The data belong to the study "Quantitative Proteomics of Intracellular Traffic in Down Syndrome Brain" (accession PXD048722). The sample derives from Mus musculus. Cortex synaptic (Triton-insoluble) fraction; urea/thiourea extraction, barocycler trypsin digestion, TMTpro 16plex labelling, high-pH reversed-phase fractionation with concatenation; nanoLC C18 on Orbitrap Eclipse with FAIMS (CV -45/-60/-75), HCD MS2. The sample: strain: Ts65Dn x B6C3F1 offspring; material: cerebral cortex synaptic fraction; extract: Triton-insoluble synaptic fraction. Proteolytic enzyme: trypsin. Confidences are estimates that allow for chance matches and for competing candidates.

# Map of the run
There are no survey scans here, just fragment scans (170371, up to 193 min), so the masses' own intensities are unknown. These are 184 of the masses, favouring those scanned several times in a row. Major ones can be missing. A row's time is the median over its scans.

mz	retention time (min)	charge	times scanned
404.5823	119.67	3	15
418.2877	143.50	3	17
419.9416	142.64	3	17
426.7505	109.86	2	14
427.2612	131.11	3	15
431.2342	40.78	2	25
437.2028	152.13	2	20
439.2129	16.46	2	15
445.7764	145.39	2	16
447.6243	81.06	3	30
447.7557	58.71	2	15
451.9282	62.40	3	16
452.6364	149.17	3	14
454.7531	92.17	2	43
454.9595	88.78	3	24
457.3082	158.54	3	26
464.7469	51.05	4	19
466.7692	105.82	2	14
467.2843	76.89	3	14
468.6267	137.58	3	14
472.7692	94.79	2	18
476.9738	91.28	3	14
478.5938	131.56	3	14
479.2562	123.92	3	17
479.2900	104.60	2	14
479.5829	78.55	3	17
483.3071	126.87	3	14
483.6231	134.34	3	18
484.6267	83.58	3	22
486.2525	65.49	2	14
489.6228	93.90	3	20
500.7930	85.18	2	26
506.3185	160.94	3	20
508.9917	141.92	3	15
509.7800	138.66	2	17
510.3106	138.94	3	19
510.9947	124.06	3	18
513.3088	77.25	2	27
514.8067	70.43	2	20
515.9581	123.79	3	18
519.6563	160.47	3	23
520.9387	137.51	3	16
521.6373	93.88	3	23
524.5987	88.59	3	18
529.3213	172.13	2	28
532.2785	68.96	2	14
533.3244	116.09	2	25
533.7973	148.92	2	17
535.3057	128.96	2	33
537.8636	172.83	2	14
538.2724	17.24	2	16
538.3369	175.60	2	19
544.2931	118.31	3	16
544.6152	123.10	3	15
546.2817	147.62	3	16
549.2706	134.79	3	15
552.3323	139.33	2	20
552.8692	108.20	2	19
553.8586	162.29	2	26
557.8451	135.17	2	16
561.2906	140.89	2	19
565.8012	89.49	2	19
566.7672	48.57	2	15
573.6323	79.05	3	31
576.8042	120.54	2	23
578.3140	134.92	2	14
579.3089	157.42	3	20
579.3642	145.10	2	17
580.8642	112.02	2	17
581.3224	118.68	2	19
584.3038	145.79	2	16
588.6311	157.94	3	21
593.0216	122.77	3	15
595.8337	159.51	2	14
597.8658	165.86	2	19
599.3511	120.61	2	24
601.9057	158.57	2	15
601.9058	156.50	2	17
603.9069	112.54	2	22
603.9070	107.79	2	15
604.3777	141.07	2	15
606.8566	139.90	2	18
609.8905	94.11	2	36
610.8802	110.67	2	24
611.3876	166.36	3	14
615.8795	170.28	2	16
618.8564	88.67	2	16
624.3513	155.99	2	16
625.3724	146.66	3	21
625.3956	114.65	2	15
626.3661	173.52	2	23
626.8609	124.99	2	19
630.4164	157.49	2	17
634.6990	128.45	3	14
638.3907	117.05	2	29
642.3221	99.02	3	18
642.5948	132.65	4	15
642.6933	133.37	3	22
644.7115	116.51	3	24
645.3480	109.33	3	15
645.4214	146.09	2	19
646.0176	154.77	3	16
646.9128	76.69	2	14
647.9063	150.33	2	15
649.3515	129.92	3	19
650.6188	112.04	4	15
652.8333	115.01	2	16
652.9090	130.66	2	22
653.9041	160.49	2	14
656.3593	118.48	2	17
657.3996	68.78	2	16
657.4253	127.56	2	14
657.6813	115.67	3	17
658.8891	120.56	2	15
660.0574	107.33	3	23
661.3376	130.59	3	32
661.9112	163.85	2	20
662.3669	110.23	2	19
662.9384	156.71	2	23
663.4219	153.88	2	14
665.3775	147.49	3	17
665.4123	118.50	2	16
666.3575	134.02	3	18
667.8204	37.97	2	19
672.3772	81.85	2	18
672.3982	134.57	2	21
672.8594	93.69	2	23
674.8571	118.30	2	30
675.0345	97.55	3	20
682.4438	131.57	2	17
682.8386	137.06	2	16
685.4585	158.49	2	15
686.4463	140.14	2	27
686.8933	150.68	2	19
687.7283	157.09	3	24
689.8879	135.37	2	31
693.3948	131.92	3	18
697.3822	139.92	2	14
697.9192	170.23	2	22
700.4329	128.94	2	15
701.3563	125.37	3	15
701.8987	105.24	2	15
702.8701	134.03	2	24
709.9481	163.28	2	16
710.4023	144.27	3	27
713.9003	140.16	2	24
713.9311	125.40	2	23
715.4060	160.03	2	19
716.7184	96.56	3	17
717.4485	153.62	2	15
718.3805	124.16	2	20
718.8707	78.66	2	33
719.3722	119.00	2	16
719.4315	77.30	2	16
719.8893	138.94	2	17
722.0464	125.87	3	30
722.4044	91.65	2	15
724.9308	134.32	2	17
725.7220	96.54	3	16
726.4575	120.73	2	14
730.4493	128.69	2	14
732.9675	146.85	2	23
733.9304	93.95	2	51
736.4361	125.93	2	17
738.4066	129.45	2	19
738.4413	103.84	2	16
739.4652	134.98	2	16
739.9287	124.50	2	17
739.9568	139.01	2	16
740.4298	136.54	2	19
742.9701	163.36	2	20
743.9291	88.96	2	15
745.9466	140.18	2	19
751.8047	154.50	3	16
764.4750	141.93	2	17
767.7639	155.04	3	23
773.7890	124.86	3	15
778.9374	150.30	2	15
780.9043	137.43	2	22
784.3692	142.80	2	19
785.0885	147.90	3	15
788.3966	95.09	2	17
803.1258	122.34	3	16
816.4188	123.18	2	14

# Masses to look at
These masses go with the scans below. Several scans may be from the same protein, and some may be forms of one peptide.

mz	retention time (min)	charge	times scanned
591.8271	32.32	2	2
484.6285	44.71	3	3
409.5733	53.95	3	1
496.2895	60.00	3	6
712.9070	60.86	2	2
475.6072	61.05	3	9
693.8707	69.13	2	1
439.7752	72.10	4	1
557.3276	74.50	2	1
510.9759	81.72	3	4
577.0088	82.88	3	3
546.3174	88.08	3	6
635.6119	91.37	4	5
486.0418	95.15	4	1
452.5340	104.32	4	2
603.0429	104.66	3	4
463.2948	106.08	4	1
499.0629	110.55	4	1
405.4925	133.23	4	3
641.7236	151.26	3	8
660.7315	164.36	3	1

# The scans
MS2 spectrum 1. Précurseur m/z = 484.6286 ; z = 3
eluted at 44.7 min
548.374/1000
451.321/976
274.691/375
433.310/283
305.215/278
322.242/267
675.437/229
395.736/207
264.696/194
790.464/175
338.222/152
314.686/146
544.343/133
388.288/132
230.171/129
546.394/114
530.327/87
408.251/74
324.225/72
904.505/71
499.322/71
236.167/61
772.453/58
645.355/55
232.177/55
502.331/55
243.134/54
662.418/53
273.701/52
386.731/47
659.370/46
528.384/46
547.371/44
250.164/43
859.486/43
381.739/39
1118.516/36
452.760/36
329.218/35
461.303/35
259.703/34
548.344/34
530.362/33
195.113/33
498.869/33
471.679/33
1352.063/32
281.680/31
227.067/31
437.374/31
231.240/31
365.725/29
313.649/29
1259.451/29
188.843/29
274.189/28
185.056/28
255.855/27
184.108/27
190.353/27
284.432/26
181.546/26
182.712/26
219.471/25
Ions assigned: 451.321 (y1 +K[TMTpro]); 548.374 (y2 +P); 274.691 (y2++); 662.418 (y3 +N); 433.310 (b1 +[TMTpro]-K); 546.394 (b2 +L); 273.701 (b2++); 675.437 (b3 +E); 338.222 (b3++); 790.464 (b4 +D); 395.736 (b4++); 904.505 (b5 +N); 452.760 (b5++); 530.362 (y2-H2O); 528.384 (b2-H2O); 264.696 (b2-H2O++); 329.218 (b3-H2O++); 772.453 (b4-H2O); 386.731 (b4-H2O++); 243.134 (int LE); 305.215 (cleaved tag)
Top hit: [TMTpro]-KLEDNPK[TMTpro] (confidence 0.30); else K[TMTpro]LEDNPK[TMTpro] (confidence 0.25); else other (confidence 0.45)

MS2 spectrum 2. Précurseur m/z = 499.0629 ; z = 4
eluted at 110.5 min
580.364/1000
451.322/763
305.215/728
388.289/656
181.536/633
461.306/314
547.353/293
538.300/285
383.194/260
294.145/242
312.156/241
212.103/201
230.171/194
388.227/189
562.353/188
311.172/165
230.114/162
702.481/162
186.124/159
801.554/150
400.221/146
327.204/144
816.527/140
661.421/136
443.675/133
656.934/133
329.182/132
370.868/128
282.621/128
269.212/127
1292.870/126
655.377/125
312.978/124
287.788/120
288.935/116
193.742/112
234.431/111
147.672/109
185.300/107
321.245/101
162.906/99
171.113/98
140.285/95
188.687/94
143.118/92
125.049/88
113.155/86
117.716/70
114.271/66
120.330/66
Ions assigned: 451.322 (y1 +K[TMTpro]); 580.364 (y2 +E); 230.114 (b2 +QT); 329.182 (b3 +V); 400.221 (b4 +A); 655.377 (b7 +VGV); 562.353 (y2-H2O); 661.421 (y3-H2O); 212.103 (b2-H2O); 311.172 (b3-H2O); 312.156 (b3-NH3); 383.194 (b4-NH3); 538.300 (b6-H2O); 327.204 (int VAVG); 702.481 (int GVIK[TMTpro]); 305.215 (cleaved tag)
Top hit: QTVAVGVIK[TMTpro]NVEK[TMTpro] (confidence 0.99)

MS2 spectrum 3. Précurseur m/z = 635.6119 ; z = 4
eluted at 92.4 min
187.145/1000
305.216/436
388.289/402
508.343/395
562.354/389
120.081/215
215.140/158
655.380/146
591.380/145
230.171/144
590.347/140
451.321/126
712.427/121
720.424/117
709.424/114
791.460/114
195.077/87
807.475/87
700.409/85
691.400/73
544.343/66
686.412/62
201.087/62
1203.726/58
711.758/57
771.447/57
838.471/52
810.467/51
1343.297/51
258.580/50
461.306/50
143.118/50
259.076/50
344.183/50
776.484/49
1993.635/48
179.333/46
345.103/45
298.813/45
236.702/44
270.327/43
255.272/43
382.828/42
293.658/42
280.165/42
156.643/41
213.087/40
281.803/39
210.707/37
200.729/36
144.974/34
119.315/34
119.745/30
Ions assigned: 451.321 (y1 +K[TMTpro]); 508.343 (y2 +G); 655.380 (y3 +M[Oxidation]); 215.140 (b2 +TI); 344.183 (b3 +E); 776.484 (b4 +K[TMTpro]); 807.475 (b8++); 591.380 (y3-CH4SO); 720.424 (y4-CH4SO); 791.460 (y5-CH4SO); 187.145 (a2); 691.400 (int EK[TMTpro]E); 709.424 (int EK[TMTpro]F); 838.471 (int EK[TMTpro]FE); 120.081 (immonium F); 305.216 (cleaved tag)
Top hit: TIEK[TMTpro]FEK[TMTpro]EAAEM[Oxidation]GK[TMTpro] (confidence 0.99)

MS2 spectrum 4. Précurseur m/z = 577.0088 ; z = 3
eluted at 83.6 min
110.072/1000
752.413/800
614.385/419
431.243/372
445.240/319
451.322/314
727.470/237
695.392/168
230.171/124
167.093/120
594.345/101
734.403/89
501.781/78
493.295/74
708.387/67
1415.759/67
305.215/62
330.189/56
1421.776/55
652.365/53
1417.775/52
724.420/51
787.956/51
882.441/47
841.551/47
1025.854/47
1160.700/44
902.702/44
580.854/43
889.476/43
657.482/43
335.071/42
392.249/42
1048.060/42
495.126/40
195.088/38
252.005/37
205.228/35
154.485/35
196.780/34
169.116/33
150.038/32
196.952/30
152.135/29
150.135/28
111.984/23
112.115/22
Ions assigned: 451.322 (y1 +K[TMTpro]); 614.385 (y2 +Y); 727.470 (y3 +I); 392.249 (b1 +[TMTpro]-S); 493.295 (b2 +T); 594.345 (b3 +T); 695.392 (b4 +T); 752.413 (b5 +G); 889.476 (b6 +H); 445.240 (b6++); 501.781 (b7++ +L); 734.403 (b5-H2O); 724.420 (a5); 167.093 (int GH-CO); 195.088 (int GH); 110.072 (immonium H); 305.215 (cleaved tag)
Top hit: [TMTpro]-STTTGHLIYK[TMTpro] (confidence 0.99)

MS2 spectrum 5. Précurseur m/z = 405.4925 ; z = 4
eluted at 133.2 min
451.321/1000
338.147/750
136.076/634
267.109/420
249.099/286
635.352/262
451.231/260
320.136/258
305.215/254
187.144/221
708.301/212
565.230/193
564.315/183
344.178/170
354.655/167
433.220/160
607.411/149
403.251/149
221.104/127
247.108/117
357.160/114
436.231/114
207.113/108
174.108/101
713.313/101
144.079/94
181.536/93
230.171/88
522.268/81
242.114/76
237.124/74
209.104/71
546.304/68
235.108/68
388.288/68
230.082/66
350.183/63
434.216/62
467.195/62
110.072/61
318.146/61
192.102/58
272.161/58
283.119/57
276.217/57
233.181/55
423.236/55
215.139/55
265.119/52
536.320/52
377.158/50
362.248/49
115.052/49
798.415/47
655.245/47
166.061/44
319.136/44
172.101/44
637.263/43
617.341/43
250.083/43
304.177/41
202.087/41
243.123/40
Ions assigned: 451.321 (y1 +K[TMTpro]); 607.411 (y3 +GV); 267.109 (b2 +EH); 338.147 (b3 +A); 451.231 (b4 +L); 564.315 (b5 +L); 635.352 (b6 +A); 798.415 (b7 +Y); 249.099 (b2-H2O); 320.136 (b3-H2O); 433.220 (b4-H2O); 546.304 (b5-H2O); 617.341 (b6-H2O); 423.236 (a4); 536.320 (a5); 187.144 (int TL-CO); 207.113 (int AY-CO); 209.104 (int HA); 215.139 (int TL); 235.108 (int AY); 237.124 (int YT-CO); 247.108 (int YT-H2O); 265.119 (int YT); 272.161 (int TLG); 110.072 (immonium H); 136.076 (immonium Y); 305.215 (cleaved tag)
Top hit: EHALLAYTLGVK[TMTpro] (confidence 0.99)

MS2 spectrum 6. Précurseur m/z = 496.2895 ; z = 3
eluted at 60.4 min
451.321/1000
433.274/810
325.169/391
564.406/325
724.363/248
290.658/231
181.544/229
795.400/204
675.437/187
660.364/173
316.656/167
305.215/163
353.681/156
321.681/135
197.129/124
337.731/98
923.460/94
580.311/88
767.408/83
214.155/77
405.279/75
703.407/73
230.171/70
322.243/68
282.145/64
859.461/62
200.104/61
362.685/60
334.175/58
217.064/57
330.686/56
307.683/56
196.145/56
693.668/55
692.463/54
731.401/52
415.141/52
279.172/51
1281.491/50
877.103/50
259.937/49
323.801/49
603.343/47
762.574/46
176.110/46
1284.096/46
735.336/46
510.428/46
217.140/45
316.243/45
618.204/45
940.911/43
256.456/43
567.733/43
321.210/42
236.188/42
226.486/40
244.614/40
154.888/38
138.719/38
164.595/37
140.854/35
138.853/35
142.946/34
Ions assigned: 451.321 (y1 +K[TMTpro]); 564.406 (y2 +I); 692.463 (y3 +Q); 433.274 (b1 +[TMTpro]-Q); 580.311 (b2 +M[Oxidation]); 724.363 (b4 +SG); 795.400 (b5 +A); 923.460 (b6 +Q); 675.437 (y3-NH3); 603.343 (b3-CH4SO); 660.364 (b4-CH4SO); 731.401 (b5-CH4SO); 859.461 (b6-CH4SO); 405.279 (a1); 767.408 (a5); 200.104 (int AQ); 305.215 (cleaved tag)
Top hit: [TMTpro]-QM[Oxidation]SGAQIK[TMTpro] (confidence 0.99)

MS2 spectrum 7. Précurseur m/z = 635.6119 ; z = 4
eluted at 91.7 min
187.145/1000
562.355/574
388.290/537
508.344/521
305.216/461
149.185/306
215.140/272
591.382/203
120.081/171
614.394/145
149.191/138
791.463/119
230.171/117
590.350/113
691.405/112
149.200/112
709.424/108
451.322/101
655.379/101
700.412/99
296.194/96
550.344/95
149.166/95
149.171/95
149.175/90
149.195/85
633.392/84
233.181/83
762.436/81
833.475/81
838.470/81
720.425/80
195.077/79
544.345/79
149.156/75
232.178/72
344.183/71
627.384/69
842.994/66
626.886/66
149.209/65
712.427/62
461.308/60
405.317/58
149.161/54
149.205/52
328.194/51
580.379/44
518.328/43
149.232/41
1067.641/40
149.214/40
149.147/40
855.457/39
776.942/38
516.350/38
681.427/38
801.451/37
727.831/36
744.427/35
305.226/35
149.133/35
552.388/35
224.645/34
The same precursor as scan 3. The peaks in common include scan 3's b2, b3, y1, y2 and y3.
Ions assigned: 451.322 (y1 +K[TMTpro]); 508.344 (y2 +G); 655.379 (y3 +M[Oxidation]); 328.194 (y3++); 855.457 (y5 +AE); 744.427 (y8++ +K[TMTpro]EA); 215.140 (b2 +TI); 344.183 (b3 +E); 842.994 (b9++); 591.382 (y3-CH4SO); 296.194 (y3-CH4SO++); 720.425 (y4-CH4SO); 791.463 (y5-CH4SO); 712.427 (y8-CH4SO++); 187.145 (a2); 633.392 (int K[TMTpro]EA); 709.424 (int EK[TMTpro]F); 762.436 (int EK[TMTpro]EA); 838.470 (int EK[TMTpro]FE); 120.081 (immonium F); 305.216 (cleaved tag)
Top hit: TIEK[TMTpro]FEK[TMTpro]EAAEM[Oxidation]GK[TMTpro] (confidence 0.99)

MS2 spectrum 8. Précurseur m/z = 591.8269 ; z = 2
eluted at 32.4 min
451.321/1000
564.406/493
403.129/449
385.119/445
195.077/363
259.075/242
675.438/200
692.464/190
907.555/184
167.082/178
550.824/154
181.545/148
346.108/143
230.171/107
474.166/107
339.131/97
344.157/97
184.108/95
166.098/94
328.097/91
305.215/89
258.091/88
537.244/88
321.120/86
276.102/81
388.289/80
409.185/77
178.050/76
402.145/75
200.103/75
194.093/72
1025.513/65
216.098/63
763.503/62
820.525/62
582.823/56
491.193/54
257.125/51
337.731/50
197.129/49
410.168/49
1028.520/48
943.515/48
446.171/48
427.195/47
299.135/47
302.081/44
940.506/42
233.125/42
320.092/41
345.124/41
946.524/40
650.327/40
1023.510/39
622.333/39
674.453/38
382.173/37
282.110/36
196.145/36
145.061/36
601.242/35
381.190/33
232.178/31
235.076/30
Compared with scan 6, the neutral mass is about 304.21 Da lighter. Recurring here: that scan's y1, y2 and y3. Moved by the same mass: that scan's b2 to 276.102, b5 to 491.193.
Ions assigned: 451.321 (y1 +K[TMTpro]); 564.406 (y2 +I); 692.464 (y3 +Q); 763.503 (y4 +A); 820.525 (y5 +G); 907.555 (y6 +S); 276.102 (b2 +QM[Oxidation]); 491.193 (b5 +SGA); 674.453 (y3-H2O); 675.438 (y3-NH3); 258.091 (b2-H2O); 259.075 (b2-NH3); 299.135 (b3-CH4SO); 345.124 (b3-H2O); 346.108 (b3-NH3); 402.145 (b4-H2O); 403.129 (b4-NH3); 427.195 (b5-CH4SO); 474.166 (b5-NH3); 601.242 (b6-H2O); 582.823 (parent-H2O++); 145.061 (int SG); 200.103 (int AQ); 216.098 (int SGA); 235.076 (int M[Oxidation]S); 257.125 (int GAQ); 344.157 (int SGAQ); 305.215 (cleaved tag)
Top hit: QM[Oxidation]SGAQIK[TMTpro] (confidence 0.99)

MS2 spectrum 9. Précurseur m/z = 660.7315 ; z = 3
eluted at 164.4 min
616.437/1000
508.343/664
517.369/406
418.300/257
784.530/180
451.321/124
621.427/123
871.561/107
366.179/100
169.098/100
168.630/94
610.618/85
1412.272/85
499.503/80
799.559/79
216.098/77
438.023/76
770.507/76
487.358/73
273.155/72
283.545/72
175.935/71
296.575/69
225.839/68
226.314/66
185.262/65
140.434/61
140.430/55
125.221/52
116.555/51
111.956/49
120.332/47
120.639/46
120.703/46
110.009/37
Ions assigned: 451.321 (y1 +K[TMTpro]); 508.343 (y2 +G); 621.427 (y3 +I); 418.300 (b1 +[TMTpro]-L); 517.369 (b2 +V); 616.437 (b3 +V); 784.530 (b5 +PA); 871.561 (b6 +S); 169.098 (int PA); 216.098 (int SQ)
Top hit: [TMTpro]-LVVPASQCGSLIGK[TMTpro] (confidence 0.99)

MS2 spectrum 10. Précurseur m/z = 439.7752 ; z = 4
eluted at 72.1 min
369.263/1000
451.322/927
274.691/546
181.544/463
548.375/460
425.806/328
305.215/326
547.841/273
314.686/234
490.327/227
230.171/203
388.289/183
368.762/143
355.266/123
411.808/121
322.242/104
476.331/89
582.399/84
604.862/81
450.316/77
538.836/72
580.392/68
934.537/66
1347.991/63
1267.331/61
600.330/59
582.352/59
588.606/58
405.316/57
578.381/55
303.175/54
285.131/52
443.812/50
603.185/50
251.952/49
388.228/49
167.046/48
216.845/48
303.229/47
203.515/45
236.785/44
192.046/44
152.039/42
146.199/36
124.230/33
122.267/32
Ions assigned: 451.322 (y1 +K[TMTpro]); 548.375 (y2 +P); 274.691 (y2++); 369.263 (b1++ +[TMTpro]-K[TMTpro]); 425.806 (b2++ +L); 490.327 (b3++ +E); 547.841 (b4++ +D); 604.862 (b5++ +N); 538.836 (b4-H2O++); 305.215 (cleaved tag)
Top hit: [TMTpro]-K[TMTpro]LEDNPK[TMTpro] (confidence 0.99)

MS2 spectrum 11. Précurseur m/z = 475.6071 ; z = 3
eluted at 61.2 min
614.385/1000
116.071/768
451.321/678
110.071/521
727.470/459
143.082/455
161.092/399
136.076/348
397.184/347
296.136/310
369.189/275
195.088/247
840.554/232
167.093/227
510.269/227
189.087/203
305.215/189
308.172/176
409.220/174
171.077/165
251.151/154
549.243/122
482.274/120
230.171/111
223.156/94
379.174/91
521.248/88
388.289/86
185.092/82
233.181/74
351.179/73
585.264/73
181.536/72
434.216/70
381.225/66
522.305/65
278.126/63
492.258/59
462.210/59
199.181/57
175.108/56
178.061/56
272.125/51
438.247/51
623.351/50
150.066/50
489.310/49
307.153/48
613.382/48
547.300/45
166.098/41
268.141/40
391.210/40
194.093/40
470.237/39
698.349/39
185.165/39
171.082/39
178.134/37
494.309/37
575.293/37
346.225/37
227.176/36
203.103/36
Compared with scan 4, the neutral mass is about 304.21 Da lighter. The peaks in common include that scan's y1, y2 and y3. Shifted by that mass: scan 4's b2 to 189.087, b6 to 585.264.
Ions assigned: 451.321 (y1 +K[TMTpro]); 614.385 (y2 +Y); 727.470 (y3 +I); 840.554 (y4 +L); 489.310 (y5++ +H); 189.087 (b2 +ST); 585.264 (b6); 698.349 (b7 +L); 171.077 (b2-H2O); 272.125 (b3-H2O); 161.092 (a2); 167.093 (int GH-CO); 175.108 (int TT-CO); 185.092 (int TT-H2O); 195.088 (int GH); 199.181 (int LI-CO); 203.103 (int TT); 223.156 (int HL-CO); 227.176 (int LI); 251.151 (int HL); 278.126 (int TGH-H2O); 296.136 (int TGH); 308.172 (int GHL); 397.184 (int TTGH); 409.220 (int TGHL); 110.071 (immonium H); 136.076 (immonium Y); 305.215 (cleaved tag)
Top hit: STTTGHLIYK[TMTpro] (confidence 0.99)

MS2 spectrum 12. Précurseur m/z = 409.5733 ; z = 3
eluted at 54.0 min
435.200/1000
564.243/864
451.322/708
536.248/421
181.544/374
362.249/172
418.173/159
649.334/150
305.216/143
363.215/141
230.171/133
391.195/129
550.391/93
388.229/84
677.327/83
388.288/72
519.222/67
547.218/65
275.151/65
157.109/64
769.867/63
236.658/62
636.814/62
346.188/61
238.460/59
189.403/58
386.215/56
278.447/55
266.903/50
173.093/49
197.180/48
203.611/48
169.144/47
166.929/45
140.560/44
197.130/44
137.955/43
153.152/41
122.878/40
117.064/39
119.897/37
Ions assigned: 451.322 (y1 +K[TMTpro]); 550.391 (y2 +V); 435.200 (b3 +RYD); 564.243 (b4 +E); 677.327 (b5 +I); 418.173 (b3-NH3); 547.218 (b4-NH3); 536.248 (a4); 649.334 (a5); 305.216 (cleaved tag)
Top hit: RYDEIVK[TMTpro] (confidence 0.95)

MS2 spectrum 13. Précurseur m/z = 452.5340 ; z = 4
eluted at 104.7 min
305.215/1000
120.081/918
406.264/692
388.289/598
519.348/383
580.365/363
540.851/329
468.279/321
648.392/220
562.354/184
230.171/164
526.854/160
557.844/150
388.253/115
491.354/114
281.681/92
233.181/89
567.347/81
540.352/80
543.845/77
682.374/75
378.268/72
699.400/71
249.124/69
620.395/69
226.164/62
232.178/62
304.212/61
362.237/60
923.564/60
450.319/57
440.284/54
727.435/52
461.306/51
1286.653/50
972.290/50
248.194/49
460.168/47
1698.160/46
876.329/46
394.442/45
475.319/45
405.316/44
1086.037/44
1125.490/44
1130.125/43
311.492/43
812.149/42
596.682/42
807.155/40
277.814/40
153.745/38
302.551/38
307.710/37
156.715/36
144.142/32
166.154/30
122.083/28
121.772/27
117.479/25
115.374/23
Ions assigned: 226.164 (y1++ +K[TMTpro]); 580.365 (y2 +E); 727.435 (y3 +F); 406.264 (b1 +[TMTpro]-T); 519.348 (b2 +I); 648.392 (b3 +E); 540.851 (b4++ +K[TMTpro]); 562.354 (y2-H2O); 281.681 (y2-H2O++); 378.268 (a1); 491.354 (a2); 620.395 (a3); 120.081 (immonium F); 305.215 (cleaved tag)
Top hit: [TMTpro]-TIEK[TMTpro]FEK[TMTpro] (confidence 0.99)

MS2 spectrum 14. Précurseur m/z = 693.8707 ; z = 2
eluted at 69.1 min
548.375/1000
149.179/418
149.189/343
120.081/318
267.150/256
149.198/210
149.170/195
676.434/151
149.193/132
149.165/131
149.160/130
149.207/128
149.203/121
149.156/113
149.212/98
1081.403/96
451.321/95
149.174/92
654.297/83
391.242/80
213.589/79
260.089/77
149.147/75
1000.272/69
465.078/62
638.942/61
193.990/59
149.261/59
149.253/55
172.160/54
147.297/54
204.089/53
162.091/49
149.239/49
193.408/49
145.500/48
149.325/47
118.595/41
Ions assigned: none
Top hit: no reliable match

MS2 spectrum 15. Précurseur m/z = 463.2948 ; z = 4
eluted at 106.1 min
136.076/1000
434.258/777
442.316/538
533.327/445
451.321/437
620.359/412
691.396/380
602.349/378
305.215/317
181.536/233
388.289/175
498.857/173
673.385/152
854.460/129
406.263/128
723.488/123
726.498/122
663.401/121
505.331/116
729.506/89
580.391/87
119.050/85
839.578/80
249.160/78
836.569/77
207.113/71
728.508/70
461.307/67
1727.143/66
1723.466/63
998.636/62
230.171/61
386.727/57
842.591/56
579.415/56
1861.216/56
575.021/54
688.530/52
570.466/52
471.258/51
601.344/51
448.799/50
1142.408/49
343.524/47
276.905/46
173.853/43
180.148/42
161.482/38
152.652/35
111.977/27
Ions assigned: 451.321 (y1 +K[TMTpro]); 442.316 (y2++ +K[TMTpro]); 498.857 (y3++ +I); 580.391 (y4++ +Y); 434.258 (b1 +[TMTpro]-E); 533.327 (b2 +V); 620.359 (b3 +S); 691.396 (b4 +A); 854.460 (b5 +Y); 602.349 (b3-H2O); 673.385 (b4-H2O); 406.263 (a1); 505.331 (a2); 663.401 (a4); 136.076 (immonium Y); 305.215 (cleaved tag)
Top hit: [TMTpro]-EVSAYIK[TMTpro]K[TMTpro] (confidence 0.99)

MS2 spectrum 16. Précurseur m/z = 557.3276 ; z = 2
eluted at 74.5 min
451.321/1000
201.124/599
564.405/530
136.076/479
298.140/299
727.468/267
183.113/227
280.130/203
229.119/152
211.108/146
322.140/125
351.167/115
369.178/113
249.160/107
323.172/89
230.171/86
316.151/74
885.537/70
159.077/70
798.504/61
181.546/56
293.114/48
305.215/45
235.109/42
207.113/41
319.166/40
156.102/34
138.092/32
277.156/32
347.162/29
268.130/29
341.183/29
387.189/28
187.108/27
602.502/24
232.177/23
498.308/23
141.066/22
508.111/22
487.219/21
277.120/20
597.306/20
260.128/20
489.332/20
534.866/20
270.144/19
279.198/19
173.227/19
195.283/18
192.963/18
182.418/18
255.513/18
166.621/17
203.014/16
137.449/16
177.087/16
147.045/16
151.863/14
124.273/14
Ions assigned: 451.321 (y1 +K[TMTpro]); 564.405 (y2 +I); 727.468 (y3 +Y); 798.504 (y4 +A); 885.537 (y5 +S); 229.119 (b2 +EV); 316.151 (b3 +S); 387.189 (b4 +A); 211.108 (b2-H2O); 298.140 (b3-H2O); 369.178 (b4-H2O); 201.124 (a2); 141.066 (int SA-H2O); 159.077 (int SA); 187.108 (int VS); 207.113 (int AY-CO); 235.109 (int AY); 249.160 (int YI-CO); 277.156 (int YI); 322.140 (int SAY); 136.076 (immonium Y); 305.215 (cleaved tag)
Top hit: EVSAYIK[TMTpro] (confidence 0.98)

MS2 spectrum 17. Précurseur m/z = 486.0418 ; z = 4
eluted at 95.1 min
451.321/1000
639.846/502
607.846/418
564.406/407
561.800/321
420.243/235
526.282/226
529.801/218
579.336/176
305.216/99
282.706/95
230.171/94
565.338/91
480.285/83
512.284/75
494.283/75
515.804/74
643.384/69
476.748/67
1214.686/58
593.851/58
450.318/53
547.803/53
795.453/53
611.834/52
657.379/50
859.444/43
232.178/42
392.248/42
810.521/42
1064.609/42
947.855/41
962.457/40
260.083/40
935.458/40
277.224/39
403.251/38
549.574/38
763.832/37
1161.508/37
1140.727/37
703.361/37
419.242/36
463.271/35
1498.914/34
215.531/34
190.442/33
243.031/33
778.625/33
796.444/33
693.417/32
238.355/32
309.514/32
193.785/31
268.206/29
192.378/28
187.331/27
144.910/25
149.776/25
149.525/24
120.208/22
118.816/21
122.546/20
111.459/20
Ions assigned: 451.321 (y1 +K[TMTpro]); 564.406 (y2 +I); 282.706 (y2++); 420.243 (b1 +[TMTpro]-D); 476.748 (b5++); 526.282 (b6++ +V); 561.800 (b7++ +A); 639.846 (b9++ +VG); 935.458 (b5-NH3); 1214.686 (b9-CH4SO); 392.248 (a1); 305.216 (cleaved tag)
Top hit: [TMTpro]-DM[Oxidation]RQTVAVGVIK[TMTpro] (confidence 0.99)

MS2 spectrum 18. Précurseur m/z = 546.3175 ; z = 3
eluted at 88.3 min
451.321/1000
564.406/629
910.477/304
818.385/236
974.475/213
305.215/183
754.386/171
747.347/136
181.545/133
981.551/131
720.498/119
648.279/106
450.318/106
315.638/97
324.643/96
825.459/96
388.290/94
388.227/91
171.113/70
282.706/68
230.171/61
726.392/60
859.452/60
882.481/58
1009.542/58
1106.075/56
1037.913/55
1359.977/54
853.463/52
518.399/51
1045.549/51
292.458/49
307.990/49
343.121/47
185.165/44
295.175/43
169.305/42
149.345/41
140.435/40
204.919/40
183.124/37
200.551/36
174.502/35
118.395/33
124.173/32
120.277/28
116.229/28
Against scan 17, the neutral mass is about 304.21 Da lighter. Recurring here: that scan's y1, y2 and y2++. Moved by the same mass, divided by the ion's charge: scan 17's b5++ to 324.643.
Ions assigned: 451.321 (y1 +K[TMTpro]); 564.406 (y2 +I); 282.706 (y2++); 720.498 (y4 +GV); 648.279 (b5); 324.643 (b5++); 747.347 (b6 +V); 818.385 (b7 +A); 974.475 (b9 +VG); 315.638 (b5-H2O++); 754.386 (b7-CH4SO); 910.477 (b9-CH4SO); 1009.542 (b10-CH4SO); 171.113 (int VA); 305.215 (cleaved tag)
Top hit: DM[Oxidation]RQTVAVGVIK[TMTpro] (confidence 0.99)

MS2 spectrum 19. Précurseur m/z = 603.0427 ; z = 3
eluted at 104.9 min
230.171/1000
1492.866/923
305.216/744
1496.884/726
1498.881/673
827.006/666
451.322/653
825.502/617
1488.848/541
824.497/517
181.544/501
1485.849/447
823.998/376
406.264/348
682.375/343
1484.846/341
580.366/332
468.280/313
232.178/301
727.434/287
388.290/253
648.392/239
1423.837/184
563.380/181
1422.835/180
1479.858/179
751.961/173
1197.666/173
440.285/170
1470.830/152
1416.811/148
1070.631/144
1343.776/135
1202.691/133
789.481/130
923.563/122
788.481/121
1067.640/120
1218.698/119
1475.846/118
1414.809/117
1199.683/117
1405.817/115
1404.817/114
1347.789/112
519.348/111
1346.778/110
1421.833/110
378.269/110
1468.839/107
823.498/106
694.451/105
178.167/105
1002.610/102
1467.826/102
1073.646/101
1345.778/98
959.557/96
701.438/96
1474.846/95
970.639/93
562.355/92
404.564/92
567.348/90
Same neutral mass as scan 13, at another charge and at about the same time. The peaks in common include scan 13's b1, b2, b3, y2 and y3.
Ions assigned: 451.322 (y1 +K[TMTpro]); 580.366 (y2 +E); 727.434 (y3 +F); 701.438 (y6++ +IEK[TMTpro]); 406.264 (b1 +[TMTpro]-T); 519.348 (b2 +I); 648.392 (b3 +E); 562.355 (y2-H2O); 378.269 (a1); 305.216 (cleaved tag)
Top hit: [TMTpro]-TIEK[TMTpro]FEK[TMTpro] (confidence 0.90)

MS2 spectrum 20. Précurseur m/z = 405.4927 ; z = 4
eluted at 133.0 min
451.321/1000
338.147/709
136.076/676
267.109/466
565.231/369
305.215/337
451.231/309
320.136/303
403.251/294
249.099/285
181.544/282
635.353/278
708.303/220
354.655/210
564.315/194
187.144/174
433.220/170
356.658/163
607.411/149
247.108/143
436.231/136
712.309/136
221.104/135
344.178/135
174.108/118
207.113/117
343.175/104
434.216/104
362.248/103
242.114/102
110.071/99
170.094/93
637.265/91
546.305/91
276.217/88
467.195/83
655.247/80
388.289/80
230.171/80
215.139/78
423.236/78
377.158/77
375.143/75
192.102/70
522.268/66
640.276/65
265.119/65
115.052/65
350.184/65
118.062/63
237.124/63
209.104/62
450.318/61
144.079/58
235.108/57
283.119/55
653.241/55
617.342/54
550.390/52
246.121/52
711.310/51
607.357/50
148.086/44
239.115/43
The same precursor as scan 5 and at about the same time. Recurring here: that scan's b2, b3, b4, b5, b6, y1 and y3.
Ions assigned: 451.321 (y1 +K[TMTpro]); 550.390 (y2 +V); 607.411 (y3 +G); 267.109 (b2 +EH); 338.147 (b3 +A); 451.231 (b4 +L); 564.315 (b5 +L); 635.353 (b6 +A); 249.099 (b2-H2O); 320.136 (b3-H2O); 433.220 (b4-H2O); 546.305 (b5-H2O); 617.342 (b6-H2O); 239.115 (a2); 423.236 (a4); 607.357 (a6); 187.144 (int TL-CO); 207.113 (int AY-CO); 209.104 (int HA); 215.139 (int TL); 235.108 (int AY); 237.124 (int YT-CO); 247.108 (int YT-H2O); 265.119 (int YT); 110.071 (immonium H); 136.076 (immonium Y); 305.215 (cleaved tag)
Top hit: EHALLAYTLGVK[TMTpro] (confidence 0.99)

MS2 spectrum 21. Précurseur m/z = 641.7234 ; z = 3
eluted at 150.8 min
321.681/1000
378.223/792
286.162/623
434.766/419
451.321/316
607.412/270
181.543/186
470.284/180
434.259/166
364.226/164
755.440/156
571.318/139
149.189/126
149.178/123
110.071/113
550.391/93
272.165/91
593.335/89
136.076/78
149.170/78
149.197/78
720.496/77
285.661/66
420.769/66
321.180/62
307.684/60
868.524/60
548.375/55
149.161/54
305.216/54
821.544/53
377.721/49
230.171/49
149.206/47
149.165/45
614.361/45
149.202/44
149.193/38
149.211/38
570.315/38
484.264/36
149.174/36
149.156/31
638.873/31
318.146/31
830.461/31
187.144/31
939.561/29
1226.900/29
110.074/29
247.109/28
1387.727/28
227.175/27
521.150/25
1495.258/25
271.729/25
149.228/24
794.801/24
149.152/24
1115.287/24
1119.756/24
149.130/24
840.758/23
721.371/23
Relative to scan 20, this peptide measures about 304.21 Da heavier. The peaks in common include scan 20's y1, y2 and y3. Shifted by that mass: scan 20's b2 to 571.318, b4 to 755.440, b5 to 868.524, b6 to 939.561.
Ions assigned: 451.321 (y1 +K[TMTpro]); 550.391 (y2 +V); 607.412 (y3 +G); 720.496 (y4 +L); 821.544 (y5 +T); 434.259 (b1 +[TMTpro]-E); 571.318 (b2 +H); 286.162 (b2++); 321.681 (b3++ +A); 755.440 (b4 +L); 378.223 (b4++); 868.524 (b5 +L); 434.766 (b5++); 939.561 (b6 +A); 470.284 (b6++); 593.335 (b8-H2O++); 614.361 (a3); 227.175 (int LL); 110.071 (immonium H); 136.076 (immonium Y); 305.216 (cleaved tag)
Top hit: [TMTpro]-EHALLAYTLGVK[TMTpro] (confidence 0.99)

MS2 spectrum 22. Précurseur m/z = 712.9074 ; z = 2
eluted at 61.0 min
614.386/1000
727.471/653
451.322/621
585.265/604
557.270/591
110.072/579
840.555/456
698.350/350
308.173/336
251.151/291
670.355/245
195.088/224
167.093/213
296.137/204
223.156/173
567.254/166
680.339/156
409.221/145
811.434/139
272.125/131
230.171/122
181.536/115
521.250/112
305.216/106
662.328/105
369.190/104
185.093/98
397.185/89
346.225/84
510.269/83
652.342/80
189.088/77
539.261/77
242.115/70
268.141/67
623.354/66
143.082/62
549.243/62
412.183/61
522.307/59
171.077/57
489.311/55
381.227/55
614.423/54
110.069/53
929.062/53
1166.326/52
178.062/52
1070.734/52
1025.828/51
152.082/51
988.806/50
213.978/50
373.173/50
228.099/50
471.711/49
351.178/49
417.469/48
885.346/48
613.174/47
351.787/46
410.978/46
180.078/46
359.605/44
Same neutral mass as scan 11, in a different charge state and at about the same time. Recurring here: that scan's b2, b6, b7, y1, y2, y3, y4 and y5++.
Ions assigned: 451.322 (y1 +K[TMTpro]); 614.386 (y2 +Y); 727.471 (y3 +I); 840.555 (y4 +L); 489.311 (y5++ +H); 189.088 (b2 +ST); 585.265 (b6); 698.350 (b7 +L); 811.434 (b8 +I); 171.077 (b2-H2O); 272.125 (b3-H2O); 373.173 (b4-H2O); 567.254 (b6-H2O); 680.339 (b7-H2O); 557.270 (a6); 670.355 (a7); 167.093 (int GH-CO); 195.088 (int GH); 223.156 (int HL-CO); 251.151 (int HL); 296.137 (int TGH); 308.173 (int GHL); 397.185 (int TTGH); 409.221 (int TGHL); 110.072 (immonium H); 305.216 (cleaved tag)
Top hit: STTTGHLIYK[TMTpro] (confidence 0.99)

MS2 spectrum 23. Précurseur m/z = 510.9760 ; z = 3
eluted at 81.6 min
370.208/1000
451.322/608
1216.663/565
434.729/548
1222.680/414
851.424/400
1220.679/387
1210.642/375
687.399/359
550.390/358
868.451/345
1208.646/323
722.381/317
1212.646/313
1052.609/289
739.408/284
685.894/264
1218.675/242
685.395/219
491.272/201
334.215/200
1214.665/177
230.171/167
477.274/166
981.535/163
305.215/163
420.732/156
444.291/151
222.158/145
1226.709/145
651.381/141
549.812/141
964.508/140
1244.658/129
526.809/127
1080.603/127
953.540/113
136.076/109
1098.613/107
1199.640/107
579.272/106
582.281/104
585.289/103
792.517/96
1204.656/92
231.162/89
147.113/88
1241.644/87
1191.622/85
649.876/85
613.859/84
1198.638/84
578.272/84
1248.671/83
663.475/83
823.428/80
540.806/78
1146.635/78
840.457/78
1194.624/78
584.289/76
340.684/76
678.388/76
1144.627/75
Against scan 12, this peptide measures about 304.21 Da heavier. The peaks in common include scan 12's y1 and y2. Moved by the same mass: that scan's b3 to 739.408, b4 to 868.451, b5 to 981.535.
Ions assigned: 451.322 (y1 +K[TMTpro]); 550.390 (y2 +V); 663.475 (y3 +I); 792.517 (y4 +E); 231.162 (b1++ +[TMTpro]-R); 739.408 (b3 +YD); 370.208 (b3++); 868.451 (b4 +E); 434.729 (b4++); 981.535 (b5 +I); 491.272 (b5++); 1080.603 (b6 +V); 540.806 (b6++); 722.381 (b3-NH3); 851.424 (b4-NH3); 964.508 (b5-NH3); 840.457 (a4); 953.540 (a5); 1052.609 (a6); 136.076 (immonium Y); 305.215 (cleaved tag)
Top hit: [TMTpro]-RYDEIVK[TMTpro] (confidence 0.99)

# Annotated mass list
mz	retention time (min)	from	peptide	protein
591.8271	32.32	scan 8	QM[Oxidation]SGAQIK[TMTpro]	Pcbp2 (or a close relative)
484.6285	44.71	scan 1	[TMTpro]-KLEDNPK[TMTpro] (only a guess)	Eef1a2, if the peptide is right
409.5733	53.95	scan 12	RYDEIVK[TMTpro]	Eef1a2
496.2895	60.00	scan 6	[TMTpro]-QM[Oxidation]SGAQIK[TMTpro]	Pcbp2 (or a close relative)
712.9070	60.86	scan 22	STTTGHLIYK[TMTpro]	Eef1a2 (or a close relative)
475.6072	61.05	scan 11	STTTGHLIYK[TMTpro]	Eef1a2 (or a close relative)
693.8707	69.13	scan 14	unknown	-
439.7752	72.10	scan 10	[TMTpro]-K[TMTpro]LEDNPK[TMTpro]	Eef1a2
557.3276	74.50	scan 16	EVSAYIK[TMTpro]	Eef1a2
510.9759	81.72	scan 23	[TMTpro]-RYDEIVK[TMTpro]	Eef1a2
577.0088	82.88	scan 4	[TMTpro]-STTTGHLIYK[TMTpro]	Eef1a2 (or a close relative)
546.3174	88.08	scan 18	DM[Oxidation]RQTVAVGVIK[TMTpro]	Eef1a2 (or a close relative)
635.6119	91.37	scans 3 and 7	TIEK[TMTpro]FEK[TMTpro]EAAEM[Oxidation]GK[TMTpro]	Eef1a2 (or a close relative)
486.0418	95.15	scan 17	[TMTpro]-DM[Oxidation]RQTVAVGVIK[TMTpro]	Eef1a2 (or a close relative)
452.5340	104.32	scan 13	[TMTpro]-TIEK[TMTpro]FEK[TMTpro]	Eef1a2 (or a close relative)
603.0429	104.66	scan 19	[TMTpro]-TIEK[TMTpro]FEK[TMTpro]	Eef1a2 (or a close relative)
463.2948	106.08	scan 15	[TMTpro]-EVSAYIK[TMTpro]K[TMTpro]	Eef1a2
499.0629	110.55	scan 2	QTVAVGVIK[TMTpro]NVEK[TMTpro]	Eef1a2
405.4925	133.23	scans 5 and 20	EHALLAYTLGVK[TMTpro]	Eef1a2 (or a close relative)
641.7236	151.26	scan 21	[TMTpro]-EHALLAYTLGVK[TMTpro]	Eef1a2 (or a close relative)
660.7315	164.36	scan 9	[TMTpro]-LVVPASQCGSLIGK[TMTpro]	Pcbp2 (or a close relative)

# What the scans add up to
- Scans 2, 3, 4, 5, 7, 10, 11, 12, 13, 15, 16, 17, 18, 19, 20, 21, 22 and 23: 10 peptides of Elongation factor 1-alpha 2 (Eef1a2, P62631). These scans cover residues 21-30, 38-51, 135-146, 166-180, 386-392 and 428-443 of its 463 residues. 5 of the peptides could also come from a close relative. Scan 1 may belong here too.
- Scans 6, 8 and 9: 2 peptides of Poly(rC)-binding protein 2 (Pcbp2, Q61990). These scans cover residues 102-115 and 312-319 of its 362 residues. Each could also come from a close relative.